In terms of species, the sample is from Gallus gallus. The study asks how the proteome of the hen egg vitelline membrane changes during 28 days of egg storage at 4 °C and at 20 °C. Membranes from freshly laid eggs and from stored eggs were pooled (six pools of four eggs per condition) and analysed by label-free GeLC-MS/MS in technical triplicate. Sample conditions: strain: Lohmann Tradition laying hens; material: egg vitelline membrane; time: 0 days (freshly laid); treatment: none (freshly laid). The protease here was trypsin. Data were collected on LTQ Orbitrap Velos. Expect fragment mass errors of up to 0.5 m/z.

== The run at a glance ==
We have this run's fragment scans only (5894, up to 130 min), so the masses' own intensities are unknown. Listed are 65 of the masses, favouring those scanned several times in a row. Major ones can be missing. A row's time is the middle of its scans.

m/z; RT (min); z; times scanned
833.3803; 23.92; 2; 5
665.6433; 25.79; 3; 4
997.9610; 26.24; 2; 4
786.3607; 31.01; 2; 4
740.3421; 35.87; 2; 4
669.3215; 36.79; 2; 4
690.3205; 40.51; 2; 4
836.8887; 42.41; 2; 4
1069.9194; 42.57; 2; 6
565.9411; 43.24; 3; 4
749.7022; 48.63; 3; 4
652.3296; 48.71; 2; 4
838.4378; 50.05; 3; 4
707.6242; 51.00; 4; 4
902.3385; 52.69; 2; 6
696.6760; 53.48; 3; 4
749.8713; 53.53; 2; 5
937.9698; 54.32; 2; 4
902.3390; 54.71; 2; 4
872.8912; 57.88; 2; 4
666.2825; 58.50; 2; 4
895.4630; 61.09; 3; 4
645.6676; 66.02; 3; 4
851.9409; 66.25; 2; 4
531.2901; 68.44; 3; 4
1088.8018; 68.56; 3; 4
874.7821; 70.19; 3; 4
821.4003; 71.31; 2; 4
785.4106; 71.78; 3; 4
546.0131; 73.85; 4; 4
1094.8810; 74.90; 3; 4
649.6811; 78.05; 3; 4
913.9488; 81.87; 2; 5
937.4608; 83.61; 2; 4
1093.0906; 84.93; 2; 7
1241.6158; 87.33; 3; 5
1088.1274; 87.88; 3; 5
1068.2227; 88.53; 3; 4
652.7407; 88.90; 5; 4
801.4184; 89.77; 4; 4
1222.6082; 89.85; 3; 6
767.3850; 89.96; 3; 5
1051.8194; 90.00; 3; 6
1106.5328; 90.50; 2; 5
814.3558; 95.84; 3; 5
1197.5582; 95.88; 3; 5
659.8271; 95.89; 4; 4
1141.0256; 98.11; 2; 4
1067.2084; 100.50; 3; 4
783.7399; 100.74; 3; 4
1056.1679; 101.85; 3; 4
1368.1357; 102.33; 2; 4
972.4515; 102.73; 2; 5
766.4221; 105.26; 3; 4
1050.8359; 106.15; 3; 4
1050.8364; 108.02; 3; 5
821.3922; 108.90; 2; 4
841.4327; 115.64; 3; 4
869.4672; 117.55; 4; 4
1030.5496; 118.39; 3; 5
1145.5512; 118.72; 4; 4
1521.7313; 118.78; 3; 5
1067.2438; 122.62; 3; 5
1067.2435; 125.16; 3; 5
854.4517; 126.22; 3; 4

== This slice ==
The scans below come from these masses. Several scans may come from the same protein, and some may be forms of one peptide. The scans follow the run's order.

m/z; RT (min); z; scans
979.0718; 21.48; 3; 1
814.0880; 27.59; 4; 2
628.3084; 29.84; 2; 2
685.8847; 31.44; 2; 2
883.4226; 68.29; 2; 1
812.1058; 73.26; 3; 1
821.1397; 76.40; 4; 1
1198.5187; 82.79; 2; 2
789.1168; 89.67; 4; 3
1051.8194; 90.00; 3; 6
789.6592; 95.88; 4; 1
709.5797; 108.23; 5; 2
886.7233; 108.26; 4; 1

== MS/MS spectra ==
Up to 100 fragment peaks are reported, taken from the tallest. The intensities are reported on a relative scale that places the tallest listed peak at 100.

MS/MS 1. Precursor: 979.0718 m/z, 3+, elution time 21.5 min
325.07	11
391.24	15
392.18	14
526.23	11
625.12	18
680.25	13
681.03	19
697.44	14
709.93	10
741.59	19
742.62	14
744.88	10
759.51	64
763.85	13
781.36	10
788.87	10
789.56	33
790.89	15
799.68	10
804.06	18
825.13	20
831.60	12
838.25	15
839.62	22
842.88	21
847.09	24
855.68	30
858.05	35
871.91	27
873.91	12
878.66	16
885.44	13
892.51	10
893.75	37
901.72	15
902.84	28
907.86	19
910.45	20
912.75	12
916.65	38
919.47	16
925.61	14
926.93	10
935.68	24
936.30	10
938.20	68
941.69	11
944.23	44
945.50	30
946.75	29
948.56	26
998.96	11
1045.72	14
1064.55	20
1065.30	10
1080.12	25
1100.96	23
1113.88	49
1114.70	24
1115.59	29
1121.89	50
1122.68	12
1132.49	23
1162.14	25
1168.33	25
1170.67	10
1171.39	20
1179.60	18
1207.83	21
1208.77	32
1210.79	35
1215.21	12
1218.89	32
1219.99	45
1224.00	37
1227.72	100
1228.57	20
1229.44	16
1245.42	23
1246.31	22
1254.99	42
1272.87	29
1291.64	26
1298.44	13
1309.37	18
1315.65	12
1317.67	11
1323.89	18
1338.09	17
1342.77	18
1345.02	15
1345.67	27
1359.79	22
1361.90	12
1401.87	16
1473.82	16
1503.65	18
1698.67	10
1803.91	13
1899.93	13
Interpreted peaks: 759.51 = y7, 901.72 = y9, 1045.72 = y11, 1132.49 = y12, 788.87 = y17++, 1064.55 = y22++, 1121.89 = y23++, 1227.72 = y25++, 945.50 = b8, 1115.59 = b10, 1359.79 = b12, 1503.65 = b14, 1168.33 = b24++, 1345.02 = b27++, 893.75 = b17-H2O++, 1080.12 = b22-H2O++
First choice: YSC[Carbamidomethyl]APDNHGLEDGSGQDSGSAAGTSHETK
Estimated probability: 0.99
Other contenders: -
Source protein: Ovocalyxin-32 (Q90YI1)

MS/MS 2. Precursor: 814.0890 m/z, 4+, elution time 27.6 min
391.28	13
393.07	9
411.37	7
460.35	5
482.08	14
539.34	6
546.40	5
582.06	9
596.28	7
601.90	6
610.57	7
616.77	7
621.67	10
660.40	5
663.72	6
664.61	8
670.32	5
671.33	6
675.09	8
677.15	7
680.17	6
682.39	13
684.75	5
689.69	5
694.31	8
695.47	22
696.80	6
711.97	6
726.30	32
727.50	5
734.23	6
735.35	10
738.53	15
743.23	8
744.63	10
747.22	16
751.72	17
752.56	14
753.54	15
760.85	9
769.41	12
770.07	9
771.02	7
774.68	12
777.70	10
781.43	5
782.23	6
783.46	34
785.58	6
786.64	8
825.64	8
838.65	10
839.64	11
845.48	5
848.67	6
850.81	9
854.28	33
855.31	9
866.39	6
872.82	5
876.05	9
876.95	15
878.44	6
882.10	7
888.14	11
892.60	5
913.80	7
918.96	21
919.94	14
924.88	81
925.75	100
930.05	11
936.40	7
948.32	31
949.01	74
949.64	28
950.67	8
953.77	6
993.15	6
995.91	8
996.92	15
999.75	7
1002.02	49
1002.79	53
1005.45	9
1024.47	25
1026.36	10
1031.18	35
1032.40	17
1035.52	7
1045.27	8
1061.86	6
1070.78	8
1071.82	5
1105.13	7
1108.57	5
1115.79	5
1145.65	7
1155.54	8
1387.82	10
Interpreted peaks: 695.47 = y6, 682.39 = y14++, 783.46 = y16++, 876.05 = y18++, 1005.45 = y21++, 854.28 = y26+++, 924.88 = y28+++, 1002.02 = y30+++, 1031.18 = y31+++, 482.08 = b4, 694.31 = b6, 393.07 = b3-H2O, 948.32 = y20++ or y29+++
First choice: YSC[Carbamidomethyl]APDNHGLEDGSGQDSGSAAGTSHETKGNF
Estimated probability: 0.99
Other contenders: -
Source protein: Ovocalyxin-32 (Q90YI1)

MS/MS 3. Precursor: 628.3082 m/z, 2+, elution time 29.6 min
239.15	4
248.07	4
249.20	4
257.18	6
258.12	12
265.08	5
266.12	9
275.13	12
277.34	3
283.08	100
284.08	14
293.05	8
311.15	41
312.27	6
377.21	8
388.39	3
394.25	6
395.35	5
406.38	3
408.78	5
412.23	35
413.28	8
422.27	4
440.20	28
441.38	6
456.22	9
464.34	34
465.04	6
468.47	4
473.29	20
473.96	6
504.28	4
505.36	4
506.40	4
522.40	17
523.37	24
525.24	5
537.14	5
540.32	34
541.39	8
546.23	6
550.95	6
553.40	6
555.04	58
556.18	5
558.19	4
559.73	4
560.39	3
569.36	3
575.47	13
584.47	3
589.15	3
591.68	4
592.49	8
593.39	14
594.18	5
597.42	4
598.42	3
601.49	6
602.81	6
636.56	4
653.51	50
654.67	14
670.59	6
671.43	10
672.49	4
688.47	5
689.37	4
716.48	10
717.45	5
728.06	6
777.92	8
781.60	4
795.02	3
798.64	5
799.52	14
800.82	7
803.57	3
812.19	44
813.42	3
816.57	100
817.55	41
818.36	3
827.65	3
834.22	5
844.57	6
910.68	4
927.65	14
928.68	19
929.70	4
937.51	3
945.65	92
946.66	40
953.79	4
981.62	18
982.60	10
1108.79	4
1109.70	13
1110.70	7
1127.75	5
Interpreted peaks: 275.13 = y2, 540.32 = y4, 653.51 = y5, 816.57 = y6, 945.65 = y7, 473.29 = y7++, 1108.79 = y8, 555.04 = y8++, 311.15 = b2, 440.20 = b3, 716.48 = b5, 844.57 = b6, 981.62 = b7, 1109.70 = b8, 258.12 = y2-NH3, 522.40 = y4-H2O, 523.37 = y4-NH3, 799.52 = y6-NH3, 927.65 = y7-H2O, 928.68 = y7-NH3, 293.05 = b2-H2O, 422.27 = b3-H2O, 283.08 = a2, 412.23 = y3 or a3, 441.38 = b3 iso1, 541.39 = y4 iso1, 654.67 = y5 iso1, 717.45 = b5 iso1, 817.55 = y6 iso1, 929.70 = y7-NH3 iso1, 946.66 = y7 iso1, 982.60 = b7 iso1, 1110.70 = b8 iso1
First choice: FYEYLQHQK
Estimated probability: 0.99
Other contenders: -
Source protein: Ovocalyxin-32 (Q90YI1)

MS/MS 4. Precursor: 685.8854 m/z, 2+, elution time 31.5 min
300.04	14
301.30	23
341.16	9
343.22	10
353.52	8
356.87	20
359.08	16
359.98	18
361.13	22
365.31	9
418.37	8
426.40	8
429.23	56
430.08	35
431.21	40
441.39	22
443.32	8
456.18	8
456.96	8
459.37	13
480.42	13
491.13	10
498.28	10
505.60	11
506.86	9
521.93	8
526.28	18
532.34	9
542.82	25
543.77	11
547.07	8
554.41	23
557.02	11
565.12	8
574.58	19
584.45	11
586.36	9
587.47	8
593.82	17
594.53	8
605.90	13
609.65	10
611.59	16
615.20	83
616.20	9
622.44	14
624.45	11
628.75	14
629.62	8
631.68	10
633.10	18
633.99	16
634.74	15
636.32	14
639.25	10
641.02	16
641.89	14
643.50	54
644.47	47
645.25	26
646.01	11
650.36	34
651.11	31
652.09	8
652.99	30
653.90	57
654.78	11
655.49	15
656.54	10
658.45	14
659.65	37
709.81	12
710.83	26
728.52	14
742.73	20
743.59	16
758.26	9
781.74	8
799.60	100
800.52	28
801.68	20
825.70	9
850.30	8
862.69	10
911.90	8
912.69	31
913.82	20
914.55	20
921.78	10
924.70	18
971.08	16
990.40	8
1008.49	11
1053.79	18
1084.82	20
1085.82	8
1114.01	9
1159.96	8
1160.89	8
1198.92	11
Interpreted peaks: 301.30 = y3, 429.23 = y4, 643.50 = y6, 799.60 = y8, 912.69 = y9, 456.96 = y9++, 1084.82 = y11, 615.20 = y13++, 650.36 = y14++, 459.37 = b6, 728.52 = b9, 800.52 = y8 iso1, 913.82 = y9 iso1, 1085.82 = y11 iso1
First choice: AAGSGDLGVTIKGPK
Estimated probability: 0.99
Other contenders: -
Source protein: Filamin B (FLNB, A0A1D5NYG3)

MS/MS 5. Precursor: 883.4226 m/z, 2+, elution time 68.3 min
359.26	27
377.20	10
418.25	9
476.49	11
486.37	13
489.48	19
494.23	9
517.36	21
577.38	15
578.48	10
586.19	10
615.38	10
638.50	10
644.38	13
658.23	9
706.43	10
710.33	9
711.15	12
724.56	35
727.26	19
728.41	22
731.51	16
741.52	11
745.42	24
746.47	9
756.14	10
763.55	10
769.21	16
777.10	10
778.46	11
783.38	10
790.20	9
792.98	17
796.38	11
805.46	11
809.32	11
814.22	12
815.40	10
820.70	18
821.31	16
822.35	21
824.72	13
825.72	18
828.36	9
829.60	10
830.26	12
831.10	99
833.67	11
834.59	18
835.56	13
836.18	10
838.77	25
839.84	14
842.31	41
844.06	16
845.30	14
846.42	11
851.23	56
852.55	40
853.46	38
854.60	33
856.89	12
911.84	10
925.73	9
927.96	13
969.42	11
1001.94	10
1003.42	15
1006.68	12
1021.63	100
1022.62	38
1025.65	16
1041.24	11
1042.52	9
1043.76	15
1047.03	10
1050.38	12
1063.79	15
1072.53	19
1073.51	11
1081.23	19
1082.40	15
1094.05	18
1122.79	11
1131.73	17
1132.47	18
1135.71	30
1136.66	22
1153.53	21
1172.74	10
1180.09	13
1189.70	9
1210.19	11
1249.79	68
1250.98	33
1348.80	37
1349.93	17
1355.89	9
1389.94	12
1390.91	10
Interpreted peaks: 377.20 = y3, 476.49 = y4, 577.38 = y5, 724.56 = y6, 1021.63 = y9, 1135.71 = y10, 1249.79 = y11, 1348.80 = y12, 731.51 = y13++, 418.25 = b4, 517.36 = b5, 745.42 = b7, 1042.52 = b10, 1189.70 = b11, 359.26 = y3-H2O, 728.41 = b7-NH3, 746.47 = b7 iso1, 1022.62 = y9 iso1, 1136.66 = y10 iso1, 1250.98 = y11 iso1, 1349.93 = y12 iso1
First choice: SGC[Carbamidomethyl]IVNNPAEFTVETK
Estimated probability: 0.99
Other contenders: -
Source protein: Filamin B (FLNB, A0A1D5NYG3)

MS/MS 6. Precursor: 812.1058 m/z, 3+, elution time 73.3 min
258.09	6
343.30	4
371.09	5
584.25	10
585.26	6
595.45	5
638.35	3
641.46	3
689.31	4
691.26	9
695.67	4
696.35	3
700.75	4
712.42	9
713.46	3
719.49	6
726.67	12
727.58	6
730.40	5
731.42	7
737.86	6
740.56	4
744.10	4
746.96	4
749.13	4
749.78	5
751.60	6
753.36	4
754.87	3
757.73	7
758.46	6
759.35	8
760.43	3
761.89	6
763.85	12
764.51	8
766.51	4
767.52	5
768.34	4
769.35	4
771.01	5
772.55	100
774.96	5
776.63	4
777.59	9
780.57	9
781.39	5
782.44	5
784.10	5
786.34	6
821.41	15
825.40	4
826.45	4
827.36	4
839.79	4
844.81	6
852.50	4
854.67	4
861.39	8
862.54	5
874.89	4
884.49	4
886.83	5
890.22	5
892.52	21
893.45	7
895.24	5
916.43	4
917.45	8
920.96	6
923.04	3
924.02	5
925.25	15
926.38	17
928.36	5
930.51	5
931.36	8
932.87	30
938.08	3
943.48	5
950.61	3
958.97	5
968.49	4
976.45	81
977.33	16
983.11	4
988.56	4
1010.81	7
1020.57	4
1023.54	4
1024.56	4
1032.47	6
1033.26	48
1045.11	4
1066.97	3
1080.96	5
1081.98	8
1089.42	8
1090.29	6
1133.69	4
Interpreted peaks: 595.45 = y5, 821.41 = y7, 892.52 = y8, 1020.57 = y9, 1133.69 = y10, 932.87 = y17++, 976.45 = y18++, 1089.42 = y20++, 726.67 = y20+++, 893.45 = y8 iso1
First choice: SGLLISSEKEGLSLKAPEYGVEK
Estimated probability: 0.99
Other contenders: -
Source protein: Vitellogenin 3 (VTG3, A0A8V0ZF17)

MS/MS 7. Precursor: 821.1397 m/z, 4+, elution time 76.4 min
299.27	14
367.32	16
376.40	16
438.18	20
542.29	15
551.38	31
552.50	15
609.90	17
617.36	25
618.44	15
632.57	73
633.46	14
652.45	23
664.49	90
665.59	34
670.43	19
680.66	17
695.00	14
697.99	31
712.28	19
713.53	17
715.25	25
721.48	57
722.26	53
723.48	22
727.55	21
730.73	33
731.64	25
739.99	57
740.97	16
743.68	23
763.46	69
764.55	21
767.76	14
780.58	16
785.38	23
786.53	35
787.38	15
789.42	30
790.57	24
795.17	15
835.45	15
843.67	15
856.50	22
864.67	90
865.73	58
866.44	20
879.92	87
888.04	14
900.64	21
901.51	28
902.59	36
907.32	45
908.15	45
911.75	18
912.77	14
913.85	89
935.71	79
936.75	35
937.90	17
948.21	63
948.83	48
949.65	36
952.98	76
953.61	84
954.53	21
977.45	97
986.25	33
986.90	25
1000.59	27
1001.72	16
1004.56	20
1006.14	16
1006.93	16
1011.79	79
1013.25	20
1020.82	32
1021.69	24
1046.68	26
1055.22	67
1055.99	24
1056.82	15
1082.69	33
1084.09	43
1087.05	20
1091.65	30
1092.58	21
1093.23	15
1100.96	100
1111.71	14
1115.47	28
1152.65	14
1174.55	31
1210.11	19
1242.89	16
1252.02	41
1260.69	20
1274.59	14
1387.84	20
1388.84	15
Interpreted peaks: 551.38 = y4, 664.49 = y5, 763.46 = y6, 864.67 = y7, 935.71 = y8, 1082.69 = y9, 1242.89 = y10, 786.53 = y14++, 879.92 = y16++, 948.21 = y17++, 632.57 = y17+++, 1004.56 = y18++, 743.68 = y20+++, 952.98 = y25+++, 986.25 = y26+++, 1111.71 = b9, 1274.59 = b10, 1387.84 = b11, 1020.82 = b18++, 299.27 = a2, 552.50 = y4 iso1, 665.59 = y5 iso1, 764.55 = y6 iso1, 865.73 = y7 iso1, 936.75 = y8 iso1, 1388.84 = b11 iso1
First choice: YYVHC[Carbamidomethyl]TTEGYIHGENAGSC[Carbamidomethyl]FATVLYLKK
Estimated probability: 0.99
Other contenders: -
Source protein: Ovocalyxin-32 (Q90YI1)

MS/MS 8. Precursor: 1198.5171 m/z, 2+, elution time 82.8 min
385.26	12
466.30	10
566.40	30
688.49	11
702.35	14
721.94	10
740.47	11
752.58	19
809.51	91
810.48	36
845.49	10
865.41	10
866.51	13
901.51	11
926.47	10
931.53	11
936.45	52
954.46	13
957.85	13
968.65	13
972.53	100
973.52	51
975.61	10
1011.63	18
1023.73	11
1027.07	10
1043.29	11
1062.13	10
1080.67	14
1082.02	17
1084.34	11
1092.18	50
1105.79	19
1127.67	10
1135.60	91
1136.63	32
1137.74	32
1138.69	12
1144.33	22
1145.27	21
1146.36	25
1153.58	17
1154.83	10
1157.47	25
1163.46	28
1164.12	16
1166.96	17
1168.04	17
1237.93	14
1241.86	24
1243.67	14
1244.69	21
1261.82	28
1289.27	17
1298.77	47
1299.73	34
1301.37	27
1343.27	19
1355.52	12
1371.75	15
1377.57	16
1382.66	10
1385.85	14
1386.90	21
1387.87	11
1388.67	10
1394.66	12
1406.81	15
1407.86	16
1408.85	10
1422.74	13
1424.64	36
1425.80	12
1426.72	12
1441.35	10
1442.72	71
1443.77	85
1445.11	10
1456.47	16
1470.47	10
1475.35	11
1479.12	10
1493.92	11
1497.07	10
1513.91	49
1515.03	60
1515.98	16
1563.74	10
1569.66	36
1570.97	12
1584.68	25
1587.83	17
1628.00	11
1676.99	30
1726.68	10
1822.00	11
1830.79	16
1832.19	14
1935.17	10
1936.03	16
Interpreted peaks: 566.40 = y4, 752.58 = y5, 809.51 = y6, 972.53 = y7, 1135.60 = y8, 1298.77 = y9, 1385.85 = y10, 1442.72 = y11, 721.94 = y11++, 1513.91 = y12, 1676.99 = y13, 954.46 = b10, 1424.64 = b14, 1587.83 = b15, 1830.79 = b17, 385.26 = y3-H2O, 702.35 = b8-H2O, 865.41 = b9-H2O, 936.45 = b10-H2O, 1243.67 = b13-H2O, 1569.66 = b15-H2O, 926.47 = a10, 1011.63 = y18++ or b11, 810.48 = y6 iso1, 973.52 = y7 iso1, 1136.63 = y8 iso1, 1299.73 = y9 iso1, 1425.80 = b14 iso1
First choice: ITC[Carbamidomethyl]SGGGSYAGSYYYGWYQQK
Estimated probability: 0.99
Other contenders: -
Source protein: Ig-like domain-containing protein (A0A8V0ZZJ1)

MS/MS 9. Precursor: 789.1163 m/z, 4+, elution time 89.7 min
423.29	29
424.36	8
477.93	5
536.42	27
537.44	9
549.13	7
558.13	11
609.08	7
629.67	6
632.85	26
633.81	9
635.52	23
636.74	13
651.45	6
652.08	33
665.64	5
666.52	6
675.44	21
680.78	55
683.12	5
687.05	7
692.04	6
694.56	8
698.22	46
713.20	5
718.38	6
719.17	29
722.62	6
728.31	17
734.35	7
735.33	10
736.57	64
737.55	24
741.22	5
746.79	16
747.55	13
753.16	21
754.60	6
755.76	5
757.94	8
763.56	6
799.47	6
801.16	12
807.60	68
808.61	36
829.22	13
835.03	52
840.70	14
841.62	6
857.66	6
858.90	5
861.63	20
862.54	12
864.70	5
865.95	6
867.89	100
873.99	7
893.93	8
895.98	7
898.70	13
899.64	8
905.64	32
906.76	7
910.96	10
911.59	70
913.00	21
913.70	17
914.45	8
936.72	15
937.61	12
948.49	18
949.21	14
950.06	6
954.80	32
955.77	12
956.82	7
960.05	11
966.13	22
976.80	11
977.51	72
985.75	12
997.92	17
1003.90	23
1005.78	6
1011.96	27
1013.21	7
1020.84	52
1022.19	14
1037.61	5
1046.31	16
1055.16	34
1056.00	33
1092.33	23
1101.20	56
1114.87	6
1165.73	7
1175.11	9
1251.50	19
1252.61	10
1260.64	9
Compared with scan 7, this peptide measures about 128.09 Da lighter. Shared peaks include that scan's b18++. Shifted by that mass: scan 7's y4 to 423.29 (y3 here), y5 to 536.42 (y4 here), y6 to 635.52 (y5 here), y7 to 736.57 (y6 here), y8 to 807.60 (y7 here).
Interpreted peaks: 423.29 = y3, 536.42 = y4, 635.52 = y5, 736.57 = y6, 807.60 = y7, 954.80 = y8, 477.93 = y8++, 558.13 = y9++, 722.62 = y13++, 1022.19 = y18++, 694.56 = b11++, 913.00 = b15++, 948.49 = b16++, 652.08 = b17+++, 1020.84 = b18++, 680.78 = b18+++, 424.36 = y3 iso1, 537.44 = y4 iso1, 737.55 = y6 iso1, 808.61 = y7 iso1, 955.77 = y8 iso1
First choice: YYVHC[Carbamidomethyl]TTEGYIHGENAGSC[Carbamidomethyl]FATVLYLK
Estimated probability: 0.99
Other contenders: -
Source protein: Ovocalyxin-32 (Q90YI1)

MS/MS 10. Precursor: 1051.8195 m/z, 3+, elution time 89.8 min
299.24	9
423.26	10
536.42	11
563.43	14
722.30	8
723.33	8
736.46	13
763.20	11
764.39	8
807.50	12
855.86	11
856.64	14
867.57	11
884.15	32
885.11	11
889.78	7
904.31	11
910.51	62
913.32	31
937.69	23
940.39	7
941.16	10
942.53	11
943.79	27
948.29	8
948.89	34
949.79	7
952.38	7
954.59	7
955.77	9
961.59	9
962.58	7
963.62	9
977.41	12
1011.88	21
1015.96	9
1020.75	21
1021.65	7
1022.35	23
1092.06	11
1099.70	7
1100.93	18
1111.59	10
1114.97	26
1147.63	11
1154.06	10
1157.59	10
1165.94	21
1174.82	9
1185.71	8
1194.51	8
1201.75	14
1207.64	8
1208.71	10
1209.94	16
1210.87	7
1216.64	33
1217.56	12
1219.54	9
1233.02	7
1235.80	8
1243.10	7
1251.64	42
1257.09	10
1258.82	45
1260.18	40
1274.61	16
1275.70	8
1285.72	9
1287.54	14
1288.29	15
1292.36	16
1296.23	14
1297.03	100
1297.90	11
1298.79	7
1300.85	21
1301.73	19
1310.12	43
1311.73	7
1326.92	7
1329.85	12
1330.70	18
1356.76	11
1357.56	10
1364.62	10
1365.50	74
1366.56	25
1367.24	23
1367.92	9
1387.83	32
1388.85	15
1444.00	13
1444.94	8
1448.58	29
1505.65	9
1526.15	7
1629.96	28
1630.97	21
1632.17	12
Same neutral mass as scan 9, in a different charge state and at about the same time. Shared peaks include scan 9's b15++, b16++, b18++, y3, y4, y6, y8 and y18++.
Interpreted peaks: 423.26 = y3, 536.42 = y4, 736.46 = y6, 954.59 = y8, 1201.75 = y10, 1258.82 = y11, 1329.85 = y12, 1444.00 = y13, 1629.96 = y15, 884.15 = y16++, 1022.35 = y18++, 1165.94 = y21++, 1296.23 = y23++, 910.51 = y24+++, 563.43 = b4, 723.33 = b5, 1111.59 = b9, 1274.61 = b10, 1387.83 = b11, 763.20 = b12++, 913.32 = b15++, 948.89 = b16++, 977.41 = b17++, 1020.75 = b18++, 1100.93 = b19++, 1209.94 = b21++, 1260.18 = b22++, 1311.73 = y12-H2O, 1300.85 = b23-H2O++, 299.24 = a2, 1114.97 = y9 or y20++, 1275.70 = b10 iso1, 1388.85 = b11 iso1, 1444.94 = y13 iso1, 1630.97 = y15 iso1
First choice: YYVHC[Carbamidomethyl]TTEGYIHGENAGSC[Carbamidomethyl]FATVLYLK
Estimated probability: 0.99
Other contenders: -
Source protein: Ovocalyxin-32 (Q90YI1)

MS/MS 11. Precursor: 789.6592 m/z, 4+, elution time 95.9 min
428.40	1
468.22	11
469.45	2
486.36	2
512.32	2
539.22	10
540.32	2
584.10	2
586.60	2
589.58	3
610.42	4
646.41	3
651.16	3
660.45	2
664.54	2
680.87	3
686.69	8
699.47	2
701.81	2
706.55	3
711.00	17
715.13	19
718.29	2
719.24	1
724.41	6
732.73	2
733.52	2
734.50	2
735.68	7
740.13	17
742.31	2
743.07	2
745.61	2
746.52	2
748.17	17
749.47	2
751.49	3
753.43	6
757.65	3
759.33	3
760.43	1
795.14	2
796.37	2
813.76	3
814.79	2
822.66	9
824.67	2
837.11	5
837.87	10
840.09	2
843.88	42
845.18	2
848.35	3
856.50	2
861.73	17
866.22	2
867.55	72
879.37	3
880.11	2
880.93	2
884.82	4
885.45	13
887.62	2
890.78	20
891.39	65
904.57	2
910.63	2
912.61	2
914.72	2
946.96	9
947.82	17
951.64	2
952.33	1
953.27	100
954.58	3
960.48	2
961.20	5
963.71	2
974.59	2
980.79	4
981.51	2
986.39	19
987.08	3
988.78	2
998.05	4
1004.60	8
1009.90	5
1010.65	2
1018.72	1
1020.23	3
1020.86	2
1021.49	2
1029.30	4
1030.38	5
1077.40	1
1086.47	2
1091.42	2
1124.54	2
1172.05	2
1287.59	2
Interpreted peaks: 468.22 = y4, 822.66 = y15++, 960.48 = y17++, 686.69 = y18+++, 843.88 = y22+++, 867.55 = y23+++, 953.27 = y25+++, 986.39 = b9, 946.96 = y25-H2O+++, 539.22 = b5-H2O, 748.17 = y20+++ or b13-H2O++, 890.78 = y24+++ or b24-H2O+++, 540.32 = b5-H2O iso1
First choice: EAVWAAWTALHYINSHEASPSRPLALHK
Estimated probability: 0.99
Other contenders: -
Source protein: Ovocalyxin-32 (Q90YI1)

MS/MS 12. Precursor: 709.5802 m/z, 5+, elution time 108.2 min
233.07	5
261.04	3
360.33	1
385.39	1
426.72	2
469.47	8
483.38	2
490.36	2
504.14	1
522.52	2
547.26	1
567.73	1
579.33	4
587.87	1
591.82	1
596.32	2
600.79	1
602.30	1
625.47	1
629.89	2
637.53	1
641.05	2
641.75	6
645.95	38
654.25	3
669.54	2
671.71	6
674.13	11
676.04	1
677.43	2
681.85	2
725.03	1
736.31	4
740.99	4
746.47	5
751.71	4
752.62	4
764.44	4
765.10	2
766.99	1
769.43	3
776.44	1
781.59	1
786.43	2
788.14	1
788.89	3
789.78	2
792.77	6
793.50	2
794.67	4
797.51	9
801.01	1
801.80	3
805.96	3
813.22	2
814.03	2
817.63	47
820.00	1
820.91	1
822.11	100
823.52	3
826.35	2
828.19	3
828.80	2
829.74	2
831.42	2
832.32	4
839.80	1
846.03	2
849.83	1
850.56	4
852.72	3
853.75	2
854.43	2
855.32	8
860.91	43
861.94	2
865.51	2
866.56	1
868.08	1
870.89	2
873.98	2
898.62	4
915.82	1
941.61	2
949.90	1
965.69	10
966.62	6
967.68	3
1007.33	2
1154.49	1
Interpreted peaks: 579.33 = y5, 793.50 = y7, 860.91 = y21+++, 261.04 = b2, 965.69 = b8, 483.38 = b8++, 233.07 = a2, 966.62 = b8 iso1
First choice: FIVLLHEIPTQQLNVC[Carbamidomethyl]HM[Oxidation]YLVWTLGHPIR
Estimated probability: 0.98
Other contenders: -
Source protein: Ovocalyxin-32 (Q90YI1)

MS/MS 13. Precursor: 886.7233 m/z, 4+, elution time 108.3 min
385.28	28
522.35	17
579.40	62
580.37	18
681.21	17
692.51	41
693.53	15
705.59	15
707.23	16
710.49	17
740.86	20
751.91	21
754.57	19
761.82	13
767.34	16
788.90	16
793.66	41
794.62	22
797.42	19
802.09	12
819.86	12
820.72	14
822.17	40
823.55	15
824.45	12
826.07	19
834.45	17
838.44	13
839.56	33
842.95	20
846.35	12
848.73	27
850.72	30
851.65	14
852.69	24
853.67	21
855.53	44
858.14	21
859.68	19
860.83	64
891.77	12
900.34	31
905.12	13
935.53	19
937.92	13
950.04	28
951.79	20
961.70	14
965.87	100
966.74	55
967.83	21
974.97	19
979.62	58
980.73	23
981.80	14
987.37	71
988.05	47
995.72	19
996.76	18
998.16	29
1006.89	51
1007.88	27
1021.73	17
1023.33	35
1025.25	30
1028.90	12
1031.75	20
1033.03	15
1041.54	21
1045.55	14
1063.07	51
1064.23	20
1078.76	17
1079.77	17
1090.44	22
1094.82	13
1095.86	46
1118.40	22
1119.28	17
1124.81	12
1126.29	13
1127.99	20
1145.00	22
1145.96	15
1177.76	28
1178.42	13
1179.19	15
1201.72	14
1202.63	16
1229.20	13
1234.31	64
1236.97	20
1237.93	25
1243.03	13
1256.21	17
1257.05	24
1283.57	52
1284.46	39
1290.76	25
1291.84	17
Same neutral mass as scan 12, in a different charge state and at about the same time. Shared peaks include that scan's b8, y5, y7 and y21+++.
Interpreted peaks: 385.28 = y3, 522.35 = y4, 579.40 = y5, 692.51 = y6, 793.66 = y7, 979.62 = y8, 1078.76 = y9, 900.34 = y14++, 1006.89 = y16++, 1063.07 = y17++, 860.83 = y21+++, 852.69 = b7, 965.87 = b8, 1095.86 = b18++, 1283.57 = b21++, 961.70 = y8-H2O, 705.59 = b6-H2O, 580.37 = y5 iso1, 693.53 = y6 iso1, 794.62 = y7 iso1, 966.74 = b8 iso1, 980.73 = y8 iso1
First choice: FIVLLHEIPTQQLNVC[Carbamidomethyl]HM[Oxidation]YLVWTLGHPIR
Estimated probability: 0.99
Other contenders: -
Source protein: Ovocalyxin-32 (Q90YI1)

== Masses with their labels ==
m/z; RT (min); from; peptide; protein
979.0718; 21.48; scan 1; YSC[Carbamidomethyl]APDNHGLEDGSGQDSGSAAGTSHETK; Ovocalyxin-32 (Q90YI1)
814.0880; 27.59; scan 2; YSC[Carbamidomethyl]APDNHGLEDGSGQDSGSAAGTSHETKGNF; Ovocalyxin-32 (Q90YI1)
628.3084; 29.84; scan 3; FYEYLQHQK; Ovocalyxin-32 (Q90YI1)
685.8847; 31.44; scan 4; AAGSGDLGVTIKGPK; FLNB
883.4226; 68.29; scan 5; SGC[Carbamidomethyl]IVNNPAEFTVETK; FLNB
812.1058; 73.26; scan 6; SGLLISSEKEGLSLKAPEYGVEK; VTG3
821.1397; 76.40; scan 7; YYVHC[Carbamidomethyl]TTEGYIHGENAGSC[Carbamidomethyl]FATVLYLKK; Ovocalyxin-32 (Q90YI1)
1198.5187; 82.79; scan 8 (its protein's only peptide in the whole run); ITC[Carbamidomethyl]SGGGSYAGSYYYGWYQQK; Ig-like domain-containing protein (A0A8V0ZZJ1) (rests on one peptide)
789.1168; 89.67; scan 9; YYVHC[Carbamidomethyl]TTEGYIHGENAGSC[Carbamidomethyl]FATVLYLK; Ovocalyxin-32 (Q90YI1)
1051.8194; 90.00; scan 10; YYVHC[Carbamidomethyl]TTEGYIHGENAGSC[Carbamidomethyl]FATVLYLK; Ovocalyxin-32 (Q90YI1)
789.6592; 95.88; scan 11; EAVWAAWTALHYINSHEASPSRPLALHK; Ovocalyxin-32 (Q90YI1)
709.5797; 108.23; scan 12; FIVLLHEIPTQQLNVC[Carbamidomethyl]HM[Oxidation]YLVWTLGHPIR; Ovocalyxin-32 (Q90YI1)
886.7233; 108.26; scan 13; FIVLLHEIPTQQLNVC[Carbamidomethyl]HM[Oxidation]YLVWTLGHPIR; Ovocalyxin-32 (Q90YI1)

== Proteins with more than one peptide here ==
- Scans 1, 2, 3, 7, 9, 10, 11, 12 and 13: 7 peptides of Ovocalyxin-32 (Q90YI1). These scans cover residues 44-71, 87-114, 139-147, 213-241 and 244-275 of its 275 residues.
- Scans 4 and 5: 2 peptides of Filamin B (FLNB, A0A1D5NYG3). These scans cover residues 500-514 and 677-692 of its 2652 residues.